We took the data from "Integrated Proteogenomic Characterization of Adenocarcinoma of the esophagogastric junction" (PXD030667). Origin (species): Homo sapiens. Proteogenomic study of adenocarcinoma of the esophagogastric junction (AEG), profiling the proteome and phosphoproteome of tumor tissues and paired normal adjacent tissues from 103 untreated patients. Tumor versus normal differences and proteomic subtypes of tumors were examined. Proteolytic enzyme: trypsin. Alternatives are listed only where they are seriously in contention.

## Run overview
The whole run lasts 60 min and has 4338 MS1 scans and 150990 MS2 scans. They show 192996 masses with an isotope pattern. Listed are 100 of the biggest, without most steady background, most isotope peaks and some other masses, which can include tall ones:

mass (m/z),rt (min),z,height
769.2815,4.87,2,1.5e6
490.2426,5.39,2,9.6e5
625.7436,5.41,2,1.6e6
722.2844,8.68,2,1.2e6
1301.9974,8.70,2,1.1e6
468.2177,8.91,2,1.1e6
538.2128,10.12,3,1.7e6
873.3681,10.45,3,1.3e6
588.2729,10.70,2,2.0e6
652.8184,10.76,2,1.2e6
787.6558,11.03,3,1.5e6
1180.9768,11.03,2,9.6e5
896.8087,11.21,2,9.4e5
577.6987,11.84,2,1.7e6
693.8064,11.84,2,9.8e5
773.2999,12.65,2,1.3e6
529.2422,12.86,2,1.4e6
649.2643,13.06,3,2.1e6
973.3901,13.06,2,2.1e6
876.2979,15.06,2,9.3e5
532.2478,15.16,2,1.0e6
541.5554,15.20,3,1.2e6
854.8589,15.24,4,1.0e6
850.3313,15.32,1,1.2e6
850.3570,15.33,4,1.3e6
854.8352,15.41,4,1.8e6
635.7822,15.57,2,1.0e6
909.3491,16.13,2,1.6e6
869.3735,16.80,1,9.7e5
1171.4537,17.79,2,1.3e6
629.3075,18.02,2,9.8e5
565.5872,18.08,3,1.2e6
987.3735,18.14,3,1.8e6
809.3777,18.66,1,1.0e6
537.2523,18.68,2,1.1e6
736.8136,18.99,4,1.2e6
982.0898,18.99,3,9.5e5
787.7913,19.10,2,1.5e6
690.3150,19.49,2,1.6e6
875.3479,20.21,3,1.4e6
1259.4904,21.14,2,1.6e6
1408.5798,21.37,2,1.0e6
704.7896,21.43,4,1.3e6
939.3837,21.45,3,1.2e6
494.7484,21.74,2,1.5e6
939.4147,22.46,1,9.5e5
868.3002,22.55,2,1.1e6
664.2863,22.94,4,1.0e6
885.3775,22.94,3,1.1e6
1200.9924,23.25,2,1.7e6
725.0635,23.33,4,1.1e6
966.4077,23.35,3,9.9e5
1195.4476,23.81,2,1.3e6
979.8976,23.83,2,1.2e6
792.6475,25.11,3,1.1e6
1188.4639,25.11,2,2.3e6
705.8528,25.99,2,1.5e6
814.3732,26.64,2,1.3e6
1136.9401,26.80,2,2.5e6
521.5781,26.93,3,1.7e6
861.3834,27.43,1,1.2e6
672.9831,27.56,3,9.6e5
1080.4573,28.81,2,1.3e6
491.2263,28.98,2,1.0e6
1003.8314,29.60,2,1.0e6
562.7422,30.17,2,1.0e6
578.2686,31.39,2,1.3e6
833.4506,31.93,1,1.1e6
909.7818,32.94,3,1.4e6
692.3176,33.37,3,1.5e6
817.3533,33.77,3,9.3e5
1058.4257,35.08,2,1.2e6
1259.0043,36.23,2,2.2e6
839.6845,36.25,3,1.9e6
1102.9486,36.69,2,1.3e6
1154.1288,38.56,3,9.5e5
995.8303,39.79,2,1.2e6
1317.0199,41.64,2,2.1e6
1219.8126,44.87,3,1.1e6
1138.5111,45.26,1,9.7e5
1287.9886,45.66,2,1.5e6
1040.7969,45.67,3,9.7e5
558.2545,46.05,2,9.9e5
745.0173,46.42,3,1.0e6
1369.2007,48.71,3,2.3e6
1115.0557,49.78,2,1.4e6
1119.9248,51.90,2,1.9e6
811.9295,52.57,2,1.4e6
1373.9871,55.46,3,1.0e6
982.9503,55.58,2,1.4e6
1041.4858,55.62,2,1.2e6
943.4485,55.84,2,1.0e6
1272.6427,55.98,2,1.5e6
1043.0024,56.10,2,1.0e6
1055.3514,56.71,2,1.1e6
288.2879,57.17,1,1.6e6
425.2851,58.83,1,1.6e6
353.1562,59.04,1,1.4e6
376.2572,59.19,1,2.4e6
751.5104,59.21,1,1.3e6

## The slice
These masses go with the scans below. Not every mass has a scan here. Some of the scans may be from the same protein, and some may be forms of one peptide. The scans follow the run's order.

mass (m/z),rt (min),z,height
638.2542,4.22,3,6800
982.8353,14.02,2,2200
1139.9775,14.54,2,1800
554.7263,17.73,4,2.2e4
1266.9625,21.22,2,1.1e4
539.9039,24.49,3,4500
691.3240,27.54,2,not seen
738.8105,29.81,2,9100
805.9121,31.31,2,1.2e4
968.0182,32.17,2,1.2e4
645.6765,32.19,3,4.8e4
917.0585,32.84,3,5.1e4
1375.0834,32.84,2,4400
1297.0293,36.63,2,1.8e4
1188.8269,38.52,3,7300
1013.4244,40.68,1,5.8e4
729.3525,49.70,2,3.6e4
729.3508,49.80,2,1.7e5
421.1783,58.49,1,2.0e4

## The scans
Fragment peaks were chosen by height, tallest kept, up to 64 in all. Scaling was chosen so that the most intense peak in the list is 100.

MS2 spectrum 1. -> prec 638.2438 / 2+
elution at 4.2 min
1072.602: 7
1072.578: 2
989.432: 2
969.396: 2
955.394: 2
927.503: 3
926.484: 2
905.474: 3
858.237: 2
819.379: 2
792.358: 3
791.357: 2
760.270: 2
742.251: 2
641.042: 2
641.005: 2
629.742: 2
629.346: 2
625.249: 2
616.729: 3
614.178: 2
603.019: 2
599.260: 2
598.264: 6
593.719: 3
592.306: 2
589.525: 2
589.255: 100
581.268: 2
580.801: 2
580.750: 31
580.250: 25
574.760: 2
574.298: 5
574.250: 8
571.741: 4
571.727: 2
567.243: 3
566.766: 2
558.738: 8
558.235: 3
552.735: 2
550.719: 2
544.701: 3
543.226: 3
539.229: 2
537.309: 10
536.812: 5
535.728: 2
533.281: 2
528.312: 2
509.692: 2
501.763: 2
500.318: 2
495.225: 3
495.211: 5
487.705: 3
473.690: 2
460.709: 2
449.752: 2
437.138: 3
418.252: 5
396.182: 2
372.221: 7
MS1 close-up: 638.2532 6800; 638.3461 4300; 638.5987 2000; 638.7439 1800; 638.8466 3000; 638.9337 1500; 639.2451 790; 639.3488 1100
ID: TSS[Phospho]EEEDSRR
Match probability: 85%
Not ruled out: TS[Phospho]SEEEDSRR (10%); T[Phospho]SSEEEDSRR (5%)
From: Inositol hexakisphosphate and diphosphoinositol-pentakisphosphate kinase 2 (PPIP5K2, O43314)
Peak labels (first sequence): y6(2+) (396.182), y3 (418.252), y7(2+) (460.709), y8-H3PO4(2+) (495.211), y4 (533.281), prec-H3PO4(2+) (589.255), b5 (614.178), prec-NH3(2+) (629.742), b7-H3PO4 (760.270), y6 (791.357), b7 (858.237), y8-H3PO4 (989.432)

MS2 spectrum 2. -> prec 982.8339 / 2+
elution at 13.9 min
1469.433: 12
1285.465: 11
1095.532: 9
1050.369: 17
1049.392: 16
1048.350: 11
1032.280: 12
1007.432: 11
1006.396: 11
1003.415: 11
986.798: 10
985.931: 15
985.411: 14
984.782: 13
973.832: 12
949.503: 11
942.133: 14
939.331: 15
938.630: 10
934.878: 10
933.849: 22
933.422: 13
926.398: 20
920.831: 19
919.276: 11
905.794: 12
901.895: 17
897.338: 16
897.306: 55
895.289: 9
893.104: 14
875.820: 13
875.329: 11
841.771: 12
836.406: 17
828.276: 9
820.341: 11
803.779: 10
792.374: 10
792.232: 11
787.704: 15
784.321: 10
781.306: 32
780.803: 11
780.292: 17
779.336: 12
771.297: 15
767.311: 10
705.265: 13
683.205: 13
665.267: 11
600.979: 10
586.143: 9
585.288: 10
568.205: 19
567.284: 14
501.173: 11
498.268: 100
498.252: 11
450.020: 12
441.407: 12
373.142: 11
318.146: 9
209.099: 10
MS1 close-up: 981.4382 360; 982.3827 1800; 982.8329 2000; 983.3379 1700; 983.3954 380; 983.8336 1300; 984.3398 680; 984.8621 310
ID: HADEDDEEEDDS[Phospho]PPER
Match probability: 90%
From: Inositol hexakisphosphate and diphosphoinositol-pentakisphosphate kinase 2 (PPIP5K2, O43314)
Peak labels: y4 (498.268), y5-H3PO4 (567.284), b5 (568.205), y5 (665.267), y6 (780.292), y15-NH3(2+) (905.794), prec-H3PO4(2+) (933.849), prec-H2O(2+) (973.832)

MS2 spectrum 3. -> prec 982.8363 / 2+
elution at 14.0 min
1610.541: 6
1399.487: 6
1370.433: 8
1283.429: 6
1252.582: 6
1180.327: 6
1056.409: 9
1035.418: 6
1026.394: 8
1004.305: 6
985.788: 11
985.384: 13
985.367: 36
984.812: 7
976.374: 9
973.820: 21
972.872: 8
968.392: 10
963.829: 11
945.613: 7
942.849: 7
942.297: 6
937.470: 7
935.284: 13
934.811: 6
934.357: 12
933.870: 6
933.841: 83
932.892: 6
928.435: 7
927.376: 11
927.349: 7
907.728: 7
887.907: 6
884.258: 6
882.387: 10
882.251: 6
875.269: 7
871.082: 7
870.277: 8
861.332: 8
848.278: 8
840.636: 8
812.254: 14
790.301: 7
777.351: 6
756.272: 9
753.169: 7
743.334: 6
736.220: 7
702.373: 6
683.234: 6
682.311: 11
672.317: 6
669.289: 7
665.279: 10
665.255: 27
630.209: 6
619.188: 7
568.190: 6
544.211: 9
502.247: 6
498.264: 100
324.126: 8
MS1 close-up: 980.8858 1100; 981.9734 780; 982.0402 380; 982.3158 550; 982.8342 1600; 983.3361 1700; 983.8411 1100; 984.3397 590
ID: HADEDDEEEDDS[Phospho]PPER
Match probability: 90%
From: Inositol hexakisphosphate and diphosphoinositol-pentakisphosphate kinase 2 (PPIP5K2, O43314)
Peak labels: b3 (324.126), y4 (498.264), b5 (568.190), y5 (665.255), y6-H3PO4 (682.311), b7 (812.254), y14-NH3(2+) (870.277), prec-H3PO4(2+) (933.841), prec-H2O(2+) (973.820)

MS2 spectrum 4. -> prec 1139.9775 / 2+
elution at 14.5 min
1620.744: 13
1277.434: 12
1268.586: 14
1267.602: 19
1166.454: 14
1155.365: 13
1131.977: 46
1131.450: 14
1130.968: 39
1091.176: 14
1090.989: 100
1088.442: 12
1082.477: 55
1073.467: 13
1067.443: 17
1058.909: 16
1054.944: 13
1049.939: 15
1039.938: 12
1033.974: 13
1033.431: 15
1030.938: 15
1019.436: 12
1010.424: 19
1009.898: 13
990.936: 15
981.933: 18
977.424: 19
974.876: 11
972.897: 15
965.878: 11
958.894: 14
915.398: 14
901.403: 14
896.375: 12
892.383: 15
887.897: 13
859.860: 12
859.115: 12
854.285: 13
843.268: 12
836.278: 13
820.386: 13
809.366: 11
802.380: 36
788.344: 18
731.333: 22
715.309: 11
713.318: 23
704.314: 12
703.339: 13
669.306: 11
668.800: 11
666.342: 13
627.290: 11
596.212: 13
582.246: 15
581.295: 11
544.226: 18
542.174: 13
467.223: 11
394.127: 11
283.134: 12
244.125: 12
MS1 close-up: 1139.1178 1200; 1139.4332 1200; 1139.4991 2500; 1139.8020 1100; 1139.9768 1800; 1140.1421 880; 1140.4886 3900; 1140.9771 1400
ID: NSGSSQGLGGSPGS[Phospho]HSHTTMANK
Match probability: 25%
Not ruled out: NSGSSQGLGGSPGSHS[Phospho]HTTMANK (20%); NSGSSQGLGGS[Phospho]PGSHSHTTMANK (20%); NSGSSQGLGGSPGSHSHTT[Phospho]MANK (15%)
From: SH3 domain-binding protein 1 (SH3BP1, Q9Y3L3) (or a close relative), if the peptide is right
Peak labels (first sequence): y2-NH3 (244.125), y13-H3PO4(2+) (668.800), y13-H3PO4(2+) M+1 (669.306), b8-H2O (713.318), b8 (731.333), b9 (788.344), y7 (802.380), y17(2+) (859.860), y19-NH3(2+) (958.894), b20-NH3(2+) (965.878), b21(2+) (1009.898), y22-H3PO4(2+) (1033.974), prec-H3PO4(2+) (1090.989), prec-H2O(2+) (1130.968), prec-NH3(2+) (1131.450), y17-H3PO4 (1620.744)

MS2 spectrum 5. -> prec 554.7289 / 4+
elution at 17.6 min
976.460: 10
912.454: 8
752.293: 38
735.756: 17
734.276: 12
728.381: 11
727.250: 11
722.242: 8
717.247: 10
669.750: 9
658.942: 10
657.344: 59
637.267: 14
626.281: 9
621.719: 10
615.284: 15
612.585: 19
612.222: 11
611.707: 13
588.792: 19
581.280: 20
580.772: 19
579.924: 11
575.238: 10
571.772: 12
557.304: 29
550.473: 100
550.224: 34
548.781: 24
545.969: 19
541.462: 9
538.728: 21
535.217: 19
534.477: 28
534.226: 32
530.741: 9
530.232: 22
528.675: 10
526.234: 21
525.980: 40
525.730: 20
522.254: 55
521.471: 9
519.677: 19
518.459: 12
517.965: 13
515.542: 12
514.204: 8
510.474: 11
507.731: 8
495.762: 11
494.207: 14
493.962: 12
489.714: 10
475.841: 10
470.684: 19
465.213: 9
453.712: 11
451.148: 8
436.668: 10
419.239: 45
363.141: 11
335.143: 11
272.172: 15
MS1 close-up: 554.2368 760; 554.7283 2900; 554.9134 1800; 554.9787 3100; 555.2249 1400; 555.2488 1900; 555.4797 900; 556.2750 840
ID: ENHGQADHS[Phospho]PSM[Oxidation]TATHFPR
Match probability: 65%
Not ruled out: ENHGQADHSPS[Phospho]M[Oxidation]TATHFPR (30%)
From: SH3 domain-binding protein 1 (SH3BP1, Q9Y3L3) (or a close relative)
Peak labels (first sequence): y2 (272.172), b3-H2O (363.141), y3 (419.239), b8-NH3(2+) (436.668), b9-H2O(2+) (519.677), b9(2+) (528.675), prec-H3PO4(4+) (530.232), prec-CH4SO(4+) (538.728), y10-CH4SO(2+) (548.781), prec-H2O(4+) (550.224), prec-NH3(4+) (550.473), y10-H2O(2+) (571.772), y10(2+) (580.772), b11-H2O(2+) (611.707), y16(3+) (612.585), y11-H3PO4(2+) (615.284), b6 (637.267), y5 (657.344), y6 (728.381), b7-H2O (734.276), b13-H2O(2+) (735.756), b7 (752.293), y8 (976.460)

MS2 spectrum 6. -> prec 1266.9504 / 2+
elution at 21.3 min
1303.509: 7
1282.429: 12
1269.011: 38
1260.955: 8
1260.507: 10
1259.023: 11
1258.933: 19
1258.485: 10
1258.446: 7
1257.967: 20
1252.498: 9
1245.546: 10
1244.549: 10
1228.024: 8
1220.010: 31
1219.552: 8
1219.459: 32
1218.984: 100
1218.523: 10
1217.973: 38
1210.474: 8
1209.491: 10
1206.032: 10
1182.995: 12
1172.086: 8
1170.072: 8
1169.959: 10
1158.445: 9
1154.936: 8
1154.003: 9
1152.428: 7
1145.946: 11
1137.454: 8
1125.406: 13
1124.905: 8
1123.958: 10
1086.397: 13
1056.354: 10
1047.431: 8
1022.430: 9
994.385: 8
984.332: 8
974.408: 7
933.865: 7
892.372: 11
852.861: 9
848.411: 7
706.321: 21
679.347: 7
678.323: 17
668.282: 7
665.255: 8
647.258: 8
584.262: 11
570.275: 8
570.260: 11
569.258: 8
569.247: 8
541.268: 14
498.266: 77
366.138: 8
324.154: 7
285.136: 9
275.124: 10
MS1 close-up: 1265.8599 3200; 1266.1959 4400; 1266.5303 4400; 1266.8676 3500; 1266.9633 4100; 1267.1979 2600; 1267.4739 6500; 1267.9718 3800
Compared with scan 3, the neutral mass is about 568.23 Da heavier. The peaks in common include scan 3's y4 and y5. Moved by the same mass: scan 3's b3 to 892.372 (b7 here).
ID: HFFHHADEDDEEEDDS[Phospho]PPER
Match probability: 90%
From: Inositol hexakisphosphate and diphosphoinositol-pentakisphosphate kinase 2 (PPIP5K2, O43314)
Peak labels: b2 (285.136), PPE internal (324.154), y4 (498.266), a4 (541.268), b4 (569.258), y5-H2O (647.258), y5 (665.255), a5 (678.323), b5 (706.321), b7 (892.372), y16-H3PO4(2+) (933.865), y18(2+) (1124.905), y18(2+) M+1 (1125.406), prec-H3PO4(2+) (1217.973), prec-H2O(2+) (1257.967), prec-NH3(2+) (1258.446), y10 (1282.429)

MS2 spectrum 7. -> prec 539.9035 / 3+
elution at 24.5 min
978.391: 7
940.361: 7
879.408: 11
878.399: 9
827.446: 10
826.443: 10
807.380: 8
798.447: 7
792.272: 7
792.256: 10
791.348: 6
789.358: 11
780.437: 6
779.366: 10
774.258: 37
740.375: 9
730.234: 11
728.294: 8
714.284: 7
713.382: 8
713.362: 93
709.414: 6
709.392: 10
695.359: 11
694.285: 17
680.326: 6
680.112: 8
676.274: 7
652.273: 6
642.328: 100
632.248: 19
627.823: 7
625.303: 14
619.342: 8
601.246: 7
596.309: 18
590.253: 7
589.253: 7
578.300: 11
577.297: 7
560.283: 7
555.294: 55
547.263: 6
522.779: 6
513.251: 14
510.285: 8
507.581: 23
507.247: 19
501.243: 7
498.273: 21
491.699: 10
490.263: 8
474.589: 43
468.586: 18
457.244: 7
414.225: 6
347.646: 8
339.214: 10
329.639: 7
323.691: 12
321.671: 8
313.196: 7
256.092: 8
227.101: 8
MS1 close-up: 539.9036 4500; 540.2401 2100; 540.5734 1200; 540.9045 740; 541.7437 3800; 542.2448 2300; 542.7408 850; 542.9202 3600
ID: RLS[Phospho]S[Phospho]TSLASGHSVR
Match probability: 80%
Not ruled out: RLS[Phospho]ST[Phospho]SLASGHSVR (10%)
From: Serine/threonine-protein kinase D2 (PRKD2, Q9BZL6)
Peak labels (first sequence): y6(2+) (321.671), b3-H3PO4 (339.214), b6-H3PO4(2+) (347.646), y9(2+) (457.244), y4 (498.273), prec-H3PO4(3+) (507.247), prec-H3PO4(3+) M+1 (507.581), y5 (555.294), y6-NH3 (625.303), y6 (642.328), b6-H3PO4 (694.285), y7-H2O (695.359), y7 (713.362), b6-H2O (774.258), b6 (792.272), b7-H3PO4 (807.380), y8 (826.443), y8 M+1 (827.446), b8-H3PO4 (878.399)

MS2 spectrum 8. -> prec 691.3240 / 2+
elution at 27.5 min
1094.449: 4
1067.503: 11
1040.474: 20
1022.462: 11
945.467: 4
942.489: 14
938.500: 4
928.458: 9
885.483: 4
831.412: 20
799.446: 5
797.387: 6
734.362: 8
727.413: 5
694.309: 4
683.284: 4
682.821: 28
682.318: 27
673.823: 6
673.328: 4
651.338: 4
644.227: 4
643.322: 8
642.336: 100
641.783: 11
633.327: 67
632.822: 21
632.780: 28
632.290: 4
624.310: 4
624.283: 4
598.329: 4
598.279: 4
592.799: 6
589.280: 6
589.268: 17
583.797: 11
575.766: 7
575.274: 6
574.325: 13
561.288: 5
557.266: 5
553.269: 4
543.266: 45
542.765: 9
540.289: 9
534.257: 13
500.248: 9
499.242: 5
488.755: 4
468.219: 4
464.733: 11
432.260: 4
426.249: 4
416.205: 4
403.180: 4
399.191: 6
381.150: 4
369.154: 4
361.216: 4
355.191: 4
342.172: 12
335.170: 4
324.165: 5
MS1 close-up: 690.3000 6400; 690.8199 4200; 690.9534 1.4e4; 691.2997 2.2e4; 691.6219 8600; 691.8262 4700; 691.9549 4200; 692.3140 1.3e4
ID: RLS[Phospho]STSLASGHSV
Match probability: 35%
Not ruled out: RLSS[Phospho]TSLASGHSV (30%); RLSSTS[Phospho]LASGHSV (20%); RLSST[Phospho]SLASGHSV (10%)
From: Serine/threonine-protein kinase D2 (PRKD2, Q9BZL6)
Peak labels (first sequence): y3-H2O (324.165), y3 (342.172), y4 (399.191), b4-H3PO4 (426.249), y5-H2O (468.219), b11-H3PO4(2+) (540.289), y6 (557.266), b12-H3PO4(2+) (583.797), b11(2+) (589.268), b12-NH3(2+) (624.283), b12(2+) (632.780), prec-H3PO4(2+) (642.336), prec-H2O(2+) (682.318), prec-NH3(2+) (682.821), b7-H3PO4 (727.413), b9-H3PO4 (885.483), b10-H3PO4 (942.489), y10 (945.467), b10-H2O (1022.462), b10 (1040.474), y11-H2O (1094.449)

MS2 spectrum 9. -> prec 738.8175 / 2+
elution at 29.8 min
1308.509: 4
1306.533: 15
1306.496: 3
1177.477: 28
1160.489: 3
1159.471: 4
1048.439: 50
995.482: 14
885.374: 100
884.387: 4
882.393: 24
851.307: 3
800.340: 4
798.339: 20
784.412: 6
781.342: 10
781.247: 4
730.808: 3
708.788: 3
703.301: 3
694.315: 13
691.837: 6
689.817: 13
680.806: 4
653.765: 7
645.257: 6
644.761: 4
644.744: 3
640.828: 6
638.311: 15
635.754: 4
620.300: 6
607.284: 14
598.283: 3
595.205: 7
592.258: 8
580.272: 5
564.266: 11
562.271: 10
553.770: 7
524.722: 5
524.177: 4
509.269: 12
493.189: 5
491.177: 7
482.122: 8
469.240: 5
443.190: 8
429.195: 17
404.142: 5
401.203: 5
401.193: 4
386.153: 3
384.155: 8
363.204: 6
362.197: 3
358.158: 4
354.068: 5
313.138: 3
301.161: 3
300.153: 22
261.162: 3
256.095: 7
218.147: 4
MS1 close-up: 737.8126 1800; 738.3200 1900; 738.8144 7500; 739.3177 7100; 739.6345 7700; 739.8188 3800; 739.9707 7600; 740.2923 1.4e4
ID: S[Phospho]GEQITSSPVS[Phospho]PK
Match probability: 90%
From: Inositol hexakisphosphate and diphosphoinositol-pentakisphosphate kinase 2 (PPIP5K2, O43314)
Peak labels: b3-H3PO4 (256.095), b3 (354.068), b4-H3PO4 (384.155), b4 (482.122), y10-NH3(2+) (553.770), y10(2+) (562.271), b5 (595.205), b6-H3PO4 (598.283), y5 (607.284), prec-H3PO4(2+) (689.817), y6 (694.315), y7 (781.342), y8-H3PO4 (784.412), y8 (882.393), y9 (995.482), b10-H2O (1048.439)

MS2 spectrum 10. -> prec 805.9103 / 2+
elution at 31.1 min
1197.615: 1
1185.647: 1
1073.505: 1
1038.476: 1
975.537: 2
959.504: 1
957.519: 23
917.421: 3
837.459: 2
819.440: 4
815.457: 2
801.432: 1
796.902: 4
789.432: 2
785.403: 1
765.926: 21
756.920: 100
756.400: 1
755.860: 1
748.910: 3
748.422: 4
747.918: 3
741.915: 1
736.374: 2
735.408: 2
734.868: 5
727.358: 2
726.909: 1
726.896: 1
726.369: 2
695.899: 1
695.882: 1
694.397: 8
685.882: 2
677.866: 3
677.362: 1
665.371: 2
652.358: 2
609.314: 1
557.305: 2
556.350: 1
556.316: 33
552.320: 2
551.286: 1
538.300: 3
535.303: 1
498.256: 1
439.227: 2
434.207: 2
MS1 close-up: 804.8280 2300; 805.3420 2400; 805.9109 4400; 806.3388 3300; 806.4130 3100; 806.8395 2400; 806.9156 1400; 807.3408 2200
ID: AAPAQVRPPS[Phospho]PGNIR
Match probability: 85%
From: Ensconsin (MAP7, Q14244)
Peak labels: b5 (439.227), b6 (538.300), PAQVR internal (552.320), y5 (556.316), b7-NH3 (677.362), y13-H3PO4(2+) (685.882), b7 (694.397), y13-NH3(2+) (726.369), y13(2+) (734.868), prec-H3PO4(2+) (756.920), prec-H2O(2+) (796.902), y8-H3PO4 (819.440), y8 (917.421), b10-H3PO4 (957.519), y9-H3PO4 (975.537), b10-NH3 (1038.476), y9 (1073.505)

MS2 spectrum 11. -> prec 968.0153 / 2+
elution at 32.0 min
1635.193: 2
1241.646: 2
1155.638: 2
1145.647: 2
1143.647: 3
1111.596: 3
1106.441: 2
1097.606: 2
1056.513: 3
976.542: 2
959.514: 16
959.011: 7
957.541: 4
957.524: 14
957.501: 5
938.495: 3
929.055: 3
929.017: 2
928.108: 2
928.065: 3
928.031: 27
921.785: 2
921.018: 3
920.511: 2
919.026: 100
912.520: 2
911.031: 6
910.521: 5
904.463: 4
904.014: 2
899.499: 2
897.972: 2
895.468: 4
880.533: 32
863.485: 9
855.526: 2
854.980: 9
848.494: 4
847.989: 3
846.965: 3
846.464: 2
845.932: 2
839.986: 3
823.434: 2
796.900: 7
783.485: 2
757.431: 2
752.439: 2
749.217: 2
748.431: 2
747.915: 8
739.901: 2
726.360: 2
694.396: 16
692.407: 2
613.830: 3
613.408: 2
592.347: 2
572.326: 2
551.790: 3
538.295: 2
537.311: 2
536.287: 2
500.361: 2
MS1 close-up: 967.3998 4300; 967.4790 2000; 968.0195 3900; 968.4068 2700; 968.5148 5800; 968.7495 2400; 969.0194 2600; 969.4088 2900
Relative to scan 10, the neutral mass is about 324.21 Da heavier. Shared peaks include that scan's b6 and b7. Moved by the same mass: scan 10's y5 to 880.533 (y8 here), y8 to 1241.646 (y11 here).
ID: AAPAQVRPPS[Phospho]PGNIRPVK
Match probability: 90%
From: Ensconsin (MAP7, Q14244)
Peak labels: b6 (538.295), y11-H3PO4(2+) (572.326), b7 (694.396), y13-H2O(2+) (739.901), b15-H3PO4(2+) (747.915), y7 (783.485), b15(2+) (796.900), y16-H3PO4(2+) (847.989), y16-H3PO4(2+) M+1 (848.494), y8 (880.533), prec-H3PO4(2+) (919.026), b10-H3PO4 (957.524), prec-H2O(2+) (959.011), prec-NH3(2+) (959.514), b12-H3PO4 (1111.596), y11-H3PO4 (1143.647), y11 (1241.646)

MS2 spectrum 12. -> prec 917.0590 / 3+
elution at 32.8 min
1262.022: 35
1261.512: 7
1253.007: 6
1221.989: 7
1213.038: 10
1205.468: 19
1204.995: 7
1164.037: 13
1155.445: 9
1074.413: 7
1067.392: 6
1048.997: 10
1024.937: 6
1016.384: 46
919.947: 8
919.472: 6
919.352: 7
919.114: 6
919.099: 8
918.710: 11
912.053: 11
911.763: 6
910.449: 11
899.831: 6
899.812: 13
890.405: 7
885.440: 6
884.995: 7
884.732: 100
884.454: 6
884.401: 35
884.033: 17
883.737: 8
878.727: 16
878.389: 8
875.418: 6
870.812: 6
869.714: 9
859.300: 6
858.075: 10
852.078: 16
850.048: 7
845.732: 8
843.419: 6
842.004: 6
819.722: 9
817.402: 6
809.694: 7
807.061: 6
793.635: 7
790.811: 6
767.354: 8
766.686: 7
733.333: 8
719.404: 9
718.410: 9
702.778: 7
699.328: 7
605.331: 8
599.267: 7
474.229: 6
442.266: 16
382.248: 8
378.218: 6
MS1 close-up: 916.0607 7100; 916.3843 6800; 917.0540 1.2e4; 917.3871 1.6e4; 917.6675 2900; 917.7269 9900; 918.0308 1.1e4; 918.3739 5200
ID: VQLTYLPHGC[Carbamidomethyl]PKTSS[Phospho]EEEDS[Phospho]RR
Match probability: 25%
Not ruled out: VQLTYLPHGC[Carbamidomethyl]PKTS[Phospho]SEEEDS[Phospho]RR (25%); VQLTYLPHGC[Carbamidomethyl]PKTS[Phospho]S[Phospho]EEEDSRR (15%); VQLTYLPHGC[Carbamidomethyl]PKT[Phospho]SSEEEDS[Phospho]RR (10%)
From: Inositol hexakisphosphate and diphosphoinositol-pentakisphosphate kinase 2 (PPIP5K2, O43314), if the peptide is right
Peak labels (first sequence): b4 (442.266), b5 (605.331), b6 (718.410), y12(2+) (790.811), y13(2+) (870.812), b15(2+) (875.418), y21(3+) (884.033), prec-H3PO4(3+) (884.401), prec-H3PO4(3+) M+1 (884.732), y16(2+) (1016.384), y19(2+) (1204.995), y20-NH3(2+) (1253.007), y20(2+) (1261.512)

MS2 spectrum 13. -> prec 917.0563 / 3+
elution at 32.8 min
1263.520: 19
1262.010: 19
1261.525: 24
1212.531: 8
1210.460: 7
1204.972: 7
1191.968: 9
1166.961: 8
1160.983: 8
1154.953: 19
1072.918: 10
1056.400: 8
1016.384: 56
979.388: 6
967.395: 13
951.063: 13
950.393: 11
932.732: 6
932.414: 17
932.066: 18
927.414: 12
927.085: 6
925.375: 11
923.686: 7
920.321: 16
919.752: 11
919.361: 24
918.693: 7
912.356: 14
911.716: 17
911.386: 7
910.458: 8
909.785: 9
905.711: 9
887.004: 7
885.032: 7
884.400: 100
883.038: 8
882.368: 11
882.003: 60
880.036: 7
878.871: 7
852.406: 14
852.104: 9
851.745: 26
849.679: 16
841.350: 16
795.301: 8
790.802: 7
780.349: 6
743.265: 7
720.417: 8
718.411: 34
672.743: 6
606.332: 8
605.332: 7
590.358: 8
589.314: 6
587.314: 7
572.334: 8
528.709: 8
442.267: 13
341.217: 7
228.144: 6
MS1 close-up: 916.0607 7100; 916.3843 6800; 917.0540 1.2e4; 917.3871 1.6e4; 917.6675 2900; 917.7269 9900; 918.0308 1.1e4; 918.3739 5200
ID: VQLTYLPHGC[Carbamidomethyl]PKTSS[Phospho]EEEDS[Phospho]RR
Match probability: 30%
Not ruled out: VQLTYLPHGC[Carbamidomethyl]PKTS[Phospho]SEEEDS[Phospho]RR (25%); VQLTYLPHGC[Carbamidomethyl]PKTS[Phospho]S[Phospho]EEEDSRR (10%); VQLTYLPHGC[Carbamidomethyl]PKT[Phospho]SSEEEDS[Phospho]RR (10%)
From: Inositol hexakisphosphate and diphosphoinositol-pentakisphosphate kinase 2 (PPIP5K2, O43314), if the peptide is right
Peak labels (first sequence): b3 (341.217), b4 (442.267), b5-H2O (587.314), b5 (605.332), b6 (718.411), y12(2+) (790.802), y20(3+) (841.350), prec-H3PO4(3+) (884.400), prec-NH3(3+) (911.386), prec-NH3(3+) M+1 (911.716), y16-H3PO4(2+) (967.395), y16(2+) (1016.384), y17(2+) (1072.918), b20-H3PO4(2+) (1160.983), y19(2+) (1204.972), y20-H3PO4(2+) (1212.531), y20(2+) (1261.525)

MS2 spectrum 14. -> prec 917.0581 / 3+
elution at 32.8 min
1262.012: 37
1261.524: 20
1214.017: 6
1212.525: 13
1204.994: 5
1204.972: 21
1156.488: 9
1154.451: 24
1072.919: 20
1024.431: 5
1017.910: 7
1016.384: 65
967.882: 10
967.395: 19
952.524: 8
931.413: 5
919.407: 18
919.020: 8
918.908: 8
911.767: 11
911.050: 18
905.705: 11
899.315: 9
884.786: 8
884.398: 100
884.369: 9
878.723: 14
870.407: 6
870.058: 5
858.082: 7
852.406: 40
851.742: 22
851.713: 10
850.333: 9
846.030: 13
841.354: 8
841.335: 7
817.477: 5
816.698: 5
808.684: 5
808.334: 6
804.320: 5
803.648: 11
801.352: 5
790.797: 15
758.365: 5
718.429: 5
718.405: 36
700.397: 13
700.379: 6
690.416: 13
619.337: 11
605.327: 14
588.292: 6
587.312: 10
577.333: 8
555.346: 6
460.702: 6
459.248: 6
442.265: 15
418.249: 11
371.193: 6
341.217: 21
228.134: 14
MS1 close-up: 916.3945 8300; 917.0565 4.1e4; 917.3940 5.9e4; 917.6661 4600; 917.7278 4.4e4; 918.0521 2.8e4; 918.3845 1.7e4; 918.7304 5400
ID: VQLTYLPHGC[Carbamidomethyl]PKTS[Phospho]S[Phospho]EEEDSRR
Match probability: 45%
Not ruled out: VQLTYLPHGC[Carbamidomethyl]PKT[Phospho]SS[Phospho]EEEDSRR (20%); VQLTYLPHGC[Carbamidomethyl]PKT[Phospho]S[Phospho]SEEEDSRR (15%)
From: Inositol hexakisphosphate and diphosphoinositol-pentakisphosphate kinase 2 (PPIP5K2, O43314), if the peptide is right
Peak labels (first sequence): b2 (228.134), b3 (341.217), y3 (418.249), b4 (442.265), y7(2+) (460.702), a5 (577.333), b5-H2O (587.312), b5-NH3 (588.292), b5 (605.327), a6 (690.416), b6-H2O (700.397), b6 (718.405), y12(2+) (790.797), y19(3+) (803.648), y14-H3PO4(2+) (850.333), prec-H3PO4(3+) (884.398), y14(2+) (899.315), prec-H2O(3+) (911.050), b8 (952.524), y16-H3PO4(2+) (967.395), y16(2+) (1016.384), y17(2+) (1072.919), y18(2+) (1154.451), y19(2+) (1204.972), y20-H3PO4(2+) (1212.525), y20(2+) (1261.524)

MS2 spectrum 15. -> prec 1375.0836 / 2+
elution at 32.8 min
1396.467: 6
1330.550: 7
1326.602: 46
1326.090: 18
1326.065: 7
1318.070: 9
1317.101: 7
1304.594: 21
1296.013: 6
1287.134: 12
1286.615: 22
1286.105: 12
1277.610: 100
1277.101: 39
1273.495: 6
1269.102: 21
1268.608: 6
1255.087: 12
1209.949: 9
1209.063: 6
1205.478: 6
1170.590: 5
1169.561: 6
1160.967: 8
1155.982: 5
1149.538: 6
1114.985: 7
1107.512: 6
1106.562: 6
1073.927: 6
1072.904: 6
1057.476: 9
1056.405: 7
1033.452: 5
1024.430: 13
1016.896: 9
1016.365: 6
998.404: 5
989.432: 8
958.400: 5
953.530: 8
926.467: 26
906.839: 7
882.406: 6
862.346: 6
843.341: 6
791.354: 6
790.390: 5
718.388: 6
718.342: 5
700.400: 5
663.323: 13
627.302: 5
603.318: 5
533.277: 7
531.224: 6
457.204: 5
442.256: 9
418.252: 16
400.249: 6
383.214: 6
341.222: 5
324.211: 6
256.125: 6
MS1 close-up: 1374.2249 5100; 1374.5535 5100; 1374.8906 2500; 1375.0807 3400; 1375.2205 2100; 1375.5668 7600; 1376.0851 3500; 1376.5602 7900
ID: VQLTYLPHGC[Carbamidomethyl]PKTS[Phospho]S[Phospho]EEEDSRR
Match probability: 45%
Not ruled out: VQLTYLPHGC[Carbamidomethyl]PKT[Phospho]SS[Phospho]EEEDSRR (20%); VQLTYLPHGC[Carbamidomethyl]PKT[Phospho]S[Phospho]SEEEDSRR (15%)
From: Inositol hexakisphosphate and diphosphoinositol-pentakisphosphate kinase 2 (PPIP5K2, O43314), if the peptide is right
Peak labels (first sequence): b3 (341.222), y3-H2O (400.249), y3 (418.252), b4 (442.256), y4 (533.277), b6-H2O (700.400), y6 (791.354), y8-H3PO4 (989.432), y16(2+) (1016.365), y17(2+) (1072.904), y19-H3PO4(2+) (1155.982), b20-H3PO4(2+) (1160.967), b10 (1169.561), b20(2+) (1209.949), prec-H3PO4(2+) (1326.090), prec-H3PO4(2+) M+1 (1326.602)

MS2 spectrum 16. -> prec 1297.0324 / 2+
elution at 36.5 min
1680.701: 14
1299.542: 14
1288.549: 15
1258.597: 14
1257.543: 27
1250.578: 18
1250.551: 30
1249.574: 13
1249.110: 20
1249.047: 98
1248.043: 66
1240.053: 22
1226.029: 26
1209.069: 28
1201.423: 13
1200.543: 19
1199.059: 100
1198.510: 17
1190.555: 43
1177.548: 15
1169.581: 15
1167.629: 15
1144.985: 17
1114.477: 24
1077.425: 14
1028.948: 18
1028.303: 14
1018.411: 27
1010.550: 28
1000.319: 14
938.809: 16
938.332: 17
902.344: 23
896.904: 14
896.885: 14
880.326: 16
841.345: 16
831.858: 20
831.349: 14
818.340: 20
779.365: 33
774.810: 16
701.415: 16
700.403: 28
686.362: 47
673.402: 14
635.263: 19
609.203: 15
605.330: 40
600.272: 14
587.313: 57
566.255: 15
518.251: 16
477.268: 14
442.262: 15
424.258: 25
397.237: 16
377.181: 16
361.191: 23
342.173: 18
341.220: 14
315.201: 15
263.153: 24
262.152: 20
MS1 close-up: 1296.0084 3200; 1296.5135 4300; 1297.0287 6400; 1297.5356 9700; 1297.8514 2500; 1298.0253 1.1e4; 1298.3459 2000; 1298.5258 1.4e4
ID: VQLTYLPHGC[Carbamidomethyl]PKTS[Phospho]S[Phospho]EEEDSR
Match probability: 70%
Not ruled out: VQLTYLPHGC[Carbamidomethyl]PKT[Phospho]SS[Phospho]EEEDSR (15%); VQLTYLPHGC[Carbamidomethyl]PKT[Phospho]S[Phospho]SEEEDSR (15%)
From: Inositol hexakisphosphate and diphosphoinositol-pentakisphosphate kinase 2 (PPIP5K2, O43314)
Peak labels (first sequence): y2 (262.152), b3 (341.220), y3 (377.181), b4-H2O (424.258), b4 (442.262), b5-H2O (587.313), b5 (605.330), y5 (635.263), b6-H2O (700.403), y15(2+) (938.332), y8-H3PO4 (1000.319), b10 (1169.581), y20-H3PO4(2+) (1198.510), prec-H3PO4(2+) (1248.043)

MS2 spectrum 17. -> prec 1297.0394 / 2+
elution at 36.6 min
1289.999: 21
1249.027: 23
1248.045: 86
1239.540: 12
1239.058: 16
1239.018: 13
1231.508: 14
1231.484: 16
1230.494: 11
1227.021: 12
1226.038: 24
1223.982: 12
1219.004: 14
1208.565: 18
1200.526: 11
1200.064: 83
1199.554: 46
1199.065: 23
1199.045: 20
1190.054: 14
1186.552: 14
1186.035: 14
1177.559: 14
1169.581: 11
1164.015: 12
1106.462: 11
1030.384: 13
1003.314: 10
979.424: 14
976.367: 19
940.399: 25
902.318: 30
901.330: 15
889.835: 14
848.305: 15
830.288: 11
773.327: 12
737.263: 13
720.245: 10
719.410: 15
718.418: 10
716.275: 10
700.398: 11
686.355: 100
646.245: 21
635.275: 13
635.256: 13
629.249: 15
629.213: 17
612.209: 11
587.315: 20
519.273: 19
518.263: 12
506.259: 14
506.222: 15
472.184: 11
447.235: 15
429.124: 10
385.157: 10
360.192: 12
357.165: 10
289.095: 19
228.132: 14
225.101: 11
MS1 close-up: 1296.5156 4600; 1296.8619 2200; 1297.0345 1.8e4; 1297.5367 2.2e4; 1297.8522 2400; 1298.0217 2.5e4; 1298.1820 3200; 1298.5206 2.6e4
ID: VQLTYLPHGC[Carbamidomethyl]PKTS[Phospho]S[Phospho]EEEDSR
Match probability: 40%
Not ruled out: VQLTYLPHGC[Carbamidomethyl]PKT[Phospho]S[Phospho]SEEEDSR (25%); VQLTYLPHGC[Carbamidomethyl]PKT[Phospho]SS[Phospho]EEEDSR (25%)
From: Inositol hexakisphosphate and diphosphoinositol-pentakisphosphate kinase 2 (PPIP5K2, O43314)
Peak labels (first sequence): b2 (228.132), y4 (506.222), b5-H2O (587.315), y5 (635.256), b6-H2O (700.398), b6 (718.418), b10 (1169.581), prec-H3PO4(2+) (1248.045)

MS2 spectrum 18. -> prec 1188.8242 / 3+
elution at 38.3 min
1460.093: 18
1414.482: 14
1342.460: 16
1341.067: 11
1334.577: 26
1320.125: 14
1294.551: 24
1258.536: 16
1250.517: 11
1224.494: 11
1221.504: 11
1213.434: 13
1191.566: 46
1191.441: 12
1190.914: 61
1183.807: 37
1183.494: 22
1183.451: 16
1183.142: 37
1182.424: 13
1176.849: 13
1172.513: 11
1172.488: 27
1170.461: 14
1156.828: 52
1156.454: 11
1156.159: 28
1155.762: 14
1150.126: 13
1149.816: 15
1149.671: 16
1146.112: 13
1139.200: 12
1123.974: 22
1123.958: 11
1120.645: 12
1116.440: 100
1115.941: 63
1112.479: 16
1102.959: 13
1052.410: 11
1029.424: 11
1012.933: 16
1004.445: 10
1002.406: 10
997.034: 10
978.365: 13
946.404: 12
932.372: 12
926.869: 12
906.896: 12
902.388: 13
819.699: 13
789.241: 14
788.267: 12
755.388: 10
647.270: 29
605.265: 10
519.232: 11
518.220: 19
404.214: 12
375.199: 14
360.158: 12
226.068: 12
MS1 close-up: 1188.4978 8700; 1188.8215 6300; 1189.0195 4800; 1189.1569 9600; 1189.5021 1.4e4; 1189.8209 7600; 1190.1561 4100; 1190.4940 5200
ID: SALMDESEDSGVIPGSHS[Phospho]ENALHASEEEEGEGGK
Match probability: 75%
Not ruled out: SALMDESEDSGVIPGSHSENALHAS[Phospho]EEEEGEGGK (10%)
From: Serine/threonine-protein kinase D2 (PRKD2, Q9BZL6)
Peak labels (first sequence): LMD internal (360.158), b5 (518.220), b6 (647.270), y17(2+) (926.869), y18-H3PO4(2+) (946.404), b9 (978.365), b20-H3PO4(2+) (1012.933), y21(2+) (1115.941), y21(2+) M+1 (1116.440), prec-H3PO4(3+) (1156.159), y22(2+) (1172.488), prec-NH3(3+) (1183.142), b12 (1221.504), y24(2+) (1250.517), y12 (1258.536), b13 (1334.577)

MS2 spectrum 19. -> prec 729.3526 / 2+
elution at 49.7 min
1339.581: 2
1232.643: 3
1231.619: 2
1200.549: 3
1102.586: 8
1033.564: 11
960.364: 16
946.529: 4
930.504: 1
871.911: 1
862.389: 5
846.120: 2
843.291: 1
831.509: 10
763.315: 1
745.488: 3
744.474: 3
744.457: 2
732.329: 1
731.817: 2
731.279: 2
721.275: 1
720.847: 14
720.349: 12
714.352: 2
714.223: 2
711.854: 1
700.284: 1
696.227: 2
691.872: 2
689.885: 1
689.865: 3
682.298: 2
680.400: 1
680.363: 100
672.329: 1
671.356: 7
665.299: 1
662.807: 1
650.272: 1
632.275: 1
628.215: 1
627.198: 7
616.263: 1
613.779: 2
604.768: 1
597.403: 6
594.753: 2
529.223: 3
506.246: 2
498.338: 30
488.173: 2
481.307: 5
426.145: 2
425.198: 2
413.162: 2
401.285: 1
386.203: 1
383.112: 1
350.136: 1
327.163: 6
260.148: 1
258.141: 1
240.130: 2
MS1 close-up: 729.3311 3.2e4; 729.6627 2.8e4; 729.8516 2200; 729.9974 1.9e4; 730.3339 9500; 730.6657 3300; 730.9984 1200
ID: KES[Phospho]SDSFVPLLR
Match probability: 98%
From: Polypeptide N-acetylgalactosaminyltransferase 12 (GALNT12, Q8IXK2)
Peak labels: b2-H2O (240.130), b2 (258.141), b3-H3PO4 (327.163), y3 (401.285), y4-NH3 (481.307), y4 (498.338), b5-H3PO4 (529.223), y5 (597.403), b6-H3PO4 (616.263), b5 (627.198), y11(2+) (665.299), prec-H3PO4(2+) (680.363), b6-H2O (696.227), b6 (714.223), prec-H2O(2+) (720.349), prec-NH3(2+) (720.847), y6 (744.474), b7-H3PO4 (763.315), y7 (831.509), b7-H2O (843.291), b8-H3PO4 (862.389), y8 (946.529), b8 (960.364), y9 (1033.564), y10-H3PO4 (1102.586), y10 (1200.549), y11-H3PO4 (1231.619)

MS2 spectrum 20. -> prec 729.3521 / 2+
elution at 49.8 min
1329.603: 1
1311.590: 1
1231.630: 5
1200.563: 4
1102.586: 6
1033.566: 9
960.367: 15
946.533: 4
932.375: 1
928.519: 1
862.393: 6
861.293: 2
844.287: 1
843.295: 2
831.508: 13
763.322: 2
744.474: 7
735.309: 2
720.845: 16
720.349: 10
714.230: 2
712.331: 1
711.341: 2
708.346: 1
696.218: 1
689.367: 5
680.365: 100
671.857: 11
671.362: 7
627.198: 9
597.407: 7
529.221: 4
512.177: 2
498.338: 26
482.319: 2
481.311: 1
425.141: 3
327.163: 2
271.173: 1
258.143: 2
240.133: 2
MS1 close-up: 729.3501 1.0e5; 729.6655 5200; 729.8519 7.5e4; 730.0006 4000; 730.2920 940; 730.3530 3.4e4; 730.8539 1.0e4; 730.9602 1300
Same precursor as scan 19 and at about the same time. Recurring here: scan 19's b8, y4, y5, y6, y7, y8, y9 and y10.
ID: KES[Phospho]SDSFVPLLR
Match probability: 98%
From: Polypeptide N-acetylgalactosaminyltransferase 12 (GALNT12, Q8IXK2)
Peak labels: b2-H2O (240.133), b2 (258.143), y2-NH3 (271.173), b3-H3PO4 (327.163), b3 (425.141), y4-NH3 (481.311), y4 (498.338), b4 (512.177), b9(2+) (529.221), y5 (597.407), b5 (627.198), prec-H3PO4(2+) (680.365), b6-H2O (696.218), b6 (714.230), prec-H2O(2+) (720.349), prec-NH3(2+) (720.845), y6 (744.474), b7-H3PO4 (763.322), y7 (831.508), b7-H2O (843.295), b7-NH3 (844.287), b7 (861.293), b8-H3PO4 (862.393), y8-H2O (928.519), a8 (932.375), y8 (946.533), b8 (960.367), y9 (1033.566), y10-H3PO4 (1102.586), y10 (1200.563), y11-H3PO4 (1231.630), y11-H2O (1311.590), y11 (1329.603)

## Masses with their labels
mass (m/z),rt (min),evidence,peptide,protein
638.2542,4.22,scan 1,TSS[Phospho]EEEDSRR (site uncertain),PPIP5K2
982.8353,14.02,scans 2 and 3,HADEDDEEEDDS[Phospho]PPER,PPIP5K2
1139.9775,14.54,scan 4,NSGSSQGLGGSPGS[Phospho]HSHTTMANK (only a guess),"SH3BP1 (or a close relative), if the peptide is right"
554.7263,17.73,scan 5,ENHGQADHS[Phospho]PSM[Oxidation]TATHFPR (site uncertain),SH3BP1 (or a close relative)
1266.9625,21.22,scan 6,HFFHHADEDDEEEDDS[Phospho]PPER,PPIP5K2
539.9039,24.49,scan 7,RLS[Phospho]S[Phospho]TSLASGHSVR (site uncertain),PRKD2
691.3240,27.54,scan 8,RLS[Phospho]STSLASGHSV (site uncertain),PRKD2
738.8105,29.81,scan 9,S[Phospho]GEQITSSPVS[Phospho]PK,PPIP5K2
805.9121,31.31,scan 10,AAPAQVRPPS[Phospho]PGNIR,MAP7
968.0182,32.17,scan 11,AAPAQVRPPS[Phospho]PGNIRPVK,MAP7
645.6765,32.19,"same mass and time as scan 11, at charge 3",AAPAQVRPPS[Phospho]PGNIRPVK,MAP7
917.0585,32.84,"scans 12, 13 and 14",VQLTYLPHGC[Carbamidomethyl]PKTS[Phospho]S[Phospho]EEEDSRR (only a guess),"PPIP5K2, if the peptide is right"
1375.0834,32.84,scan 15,VQLTYLPHGC[Carbamidomethyl]PKTS[Phospho]S[Phospho]EEEDSRR (only a guess),"PPIP5K2, if the peptide is right"
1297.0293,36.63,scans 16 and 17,VQLTYLPHGC[Carbamidomethyl]PKTS[Phospho]S[Phospho]EEEDSR (site uncertain),PPIP5K2
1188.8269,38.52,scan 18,SALMDESEDSGVIPGSHS[Phospho]ENALHASEEEEGEGGK (site uncertain),PRKD2
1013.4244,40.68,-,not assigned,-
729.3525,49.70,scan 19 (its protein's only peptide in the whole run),KES[Phospho]SDSFVPLLR,GALNT12 (rests on one peptide)
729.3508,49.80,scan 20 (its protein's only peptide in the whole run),KES[Phospho]SDSFVPLLR,GALNT12 (rests on one peptide)
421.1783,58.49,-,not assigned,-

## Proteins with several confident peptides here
- Scans 1, 2, 3, 6, 9, 16 and 17: 5 peptides of Inositol hexakisphosphate and diphosphoinositol-pentakisphosphate kinase 2 (PPIP5K2, O43314). These scans cover residues 23-42, 479-500 and 1006-1018 of its 1243 residues. Scans 12, 13, 14 and 15 may belong here too.
- Scans 7, 8 and 18: 3 peptides of Serine/threonine-protein kinase D2 (PRKD2, Q9BZL6). These scans cover residues 195-208 and 338-371 of its 878 residues.
- Scans 10 and 11: 2 peptides of Ensconsin (MAP7, Q14244). These scans cover residues 356-373 of its 749 residues.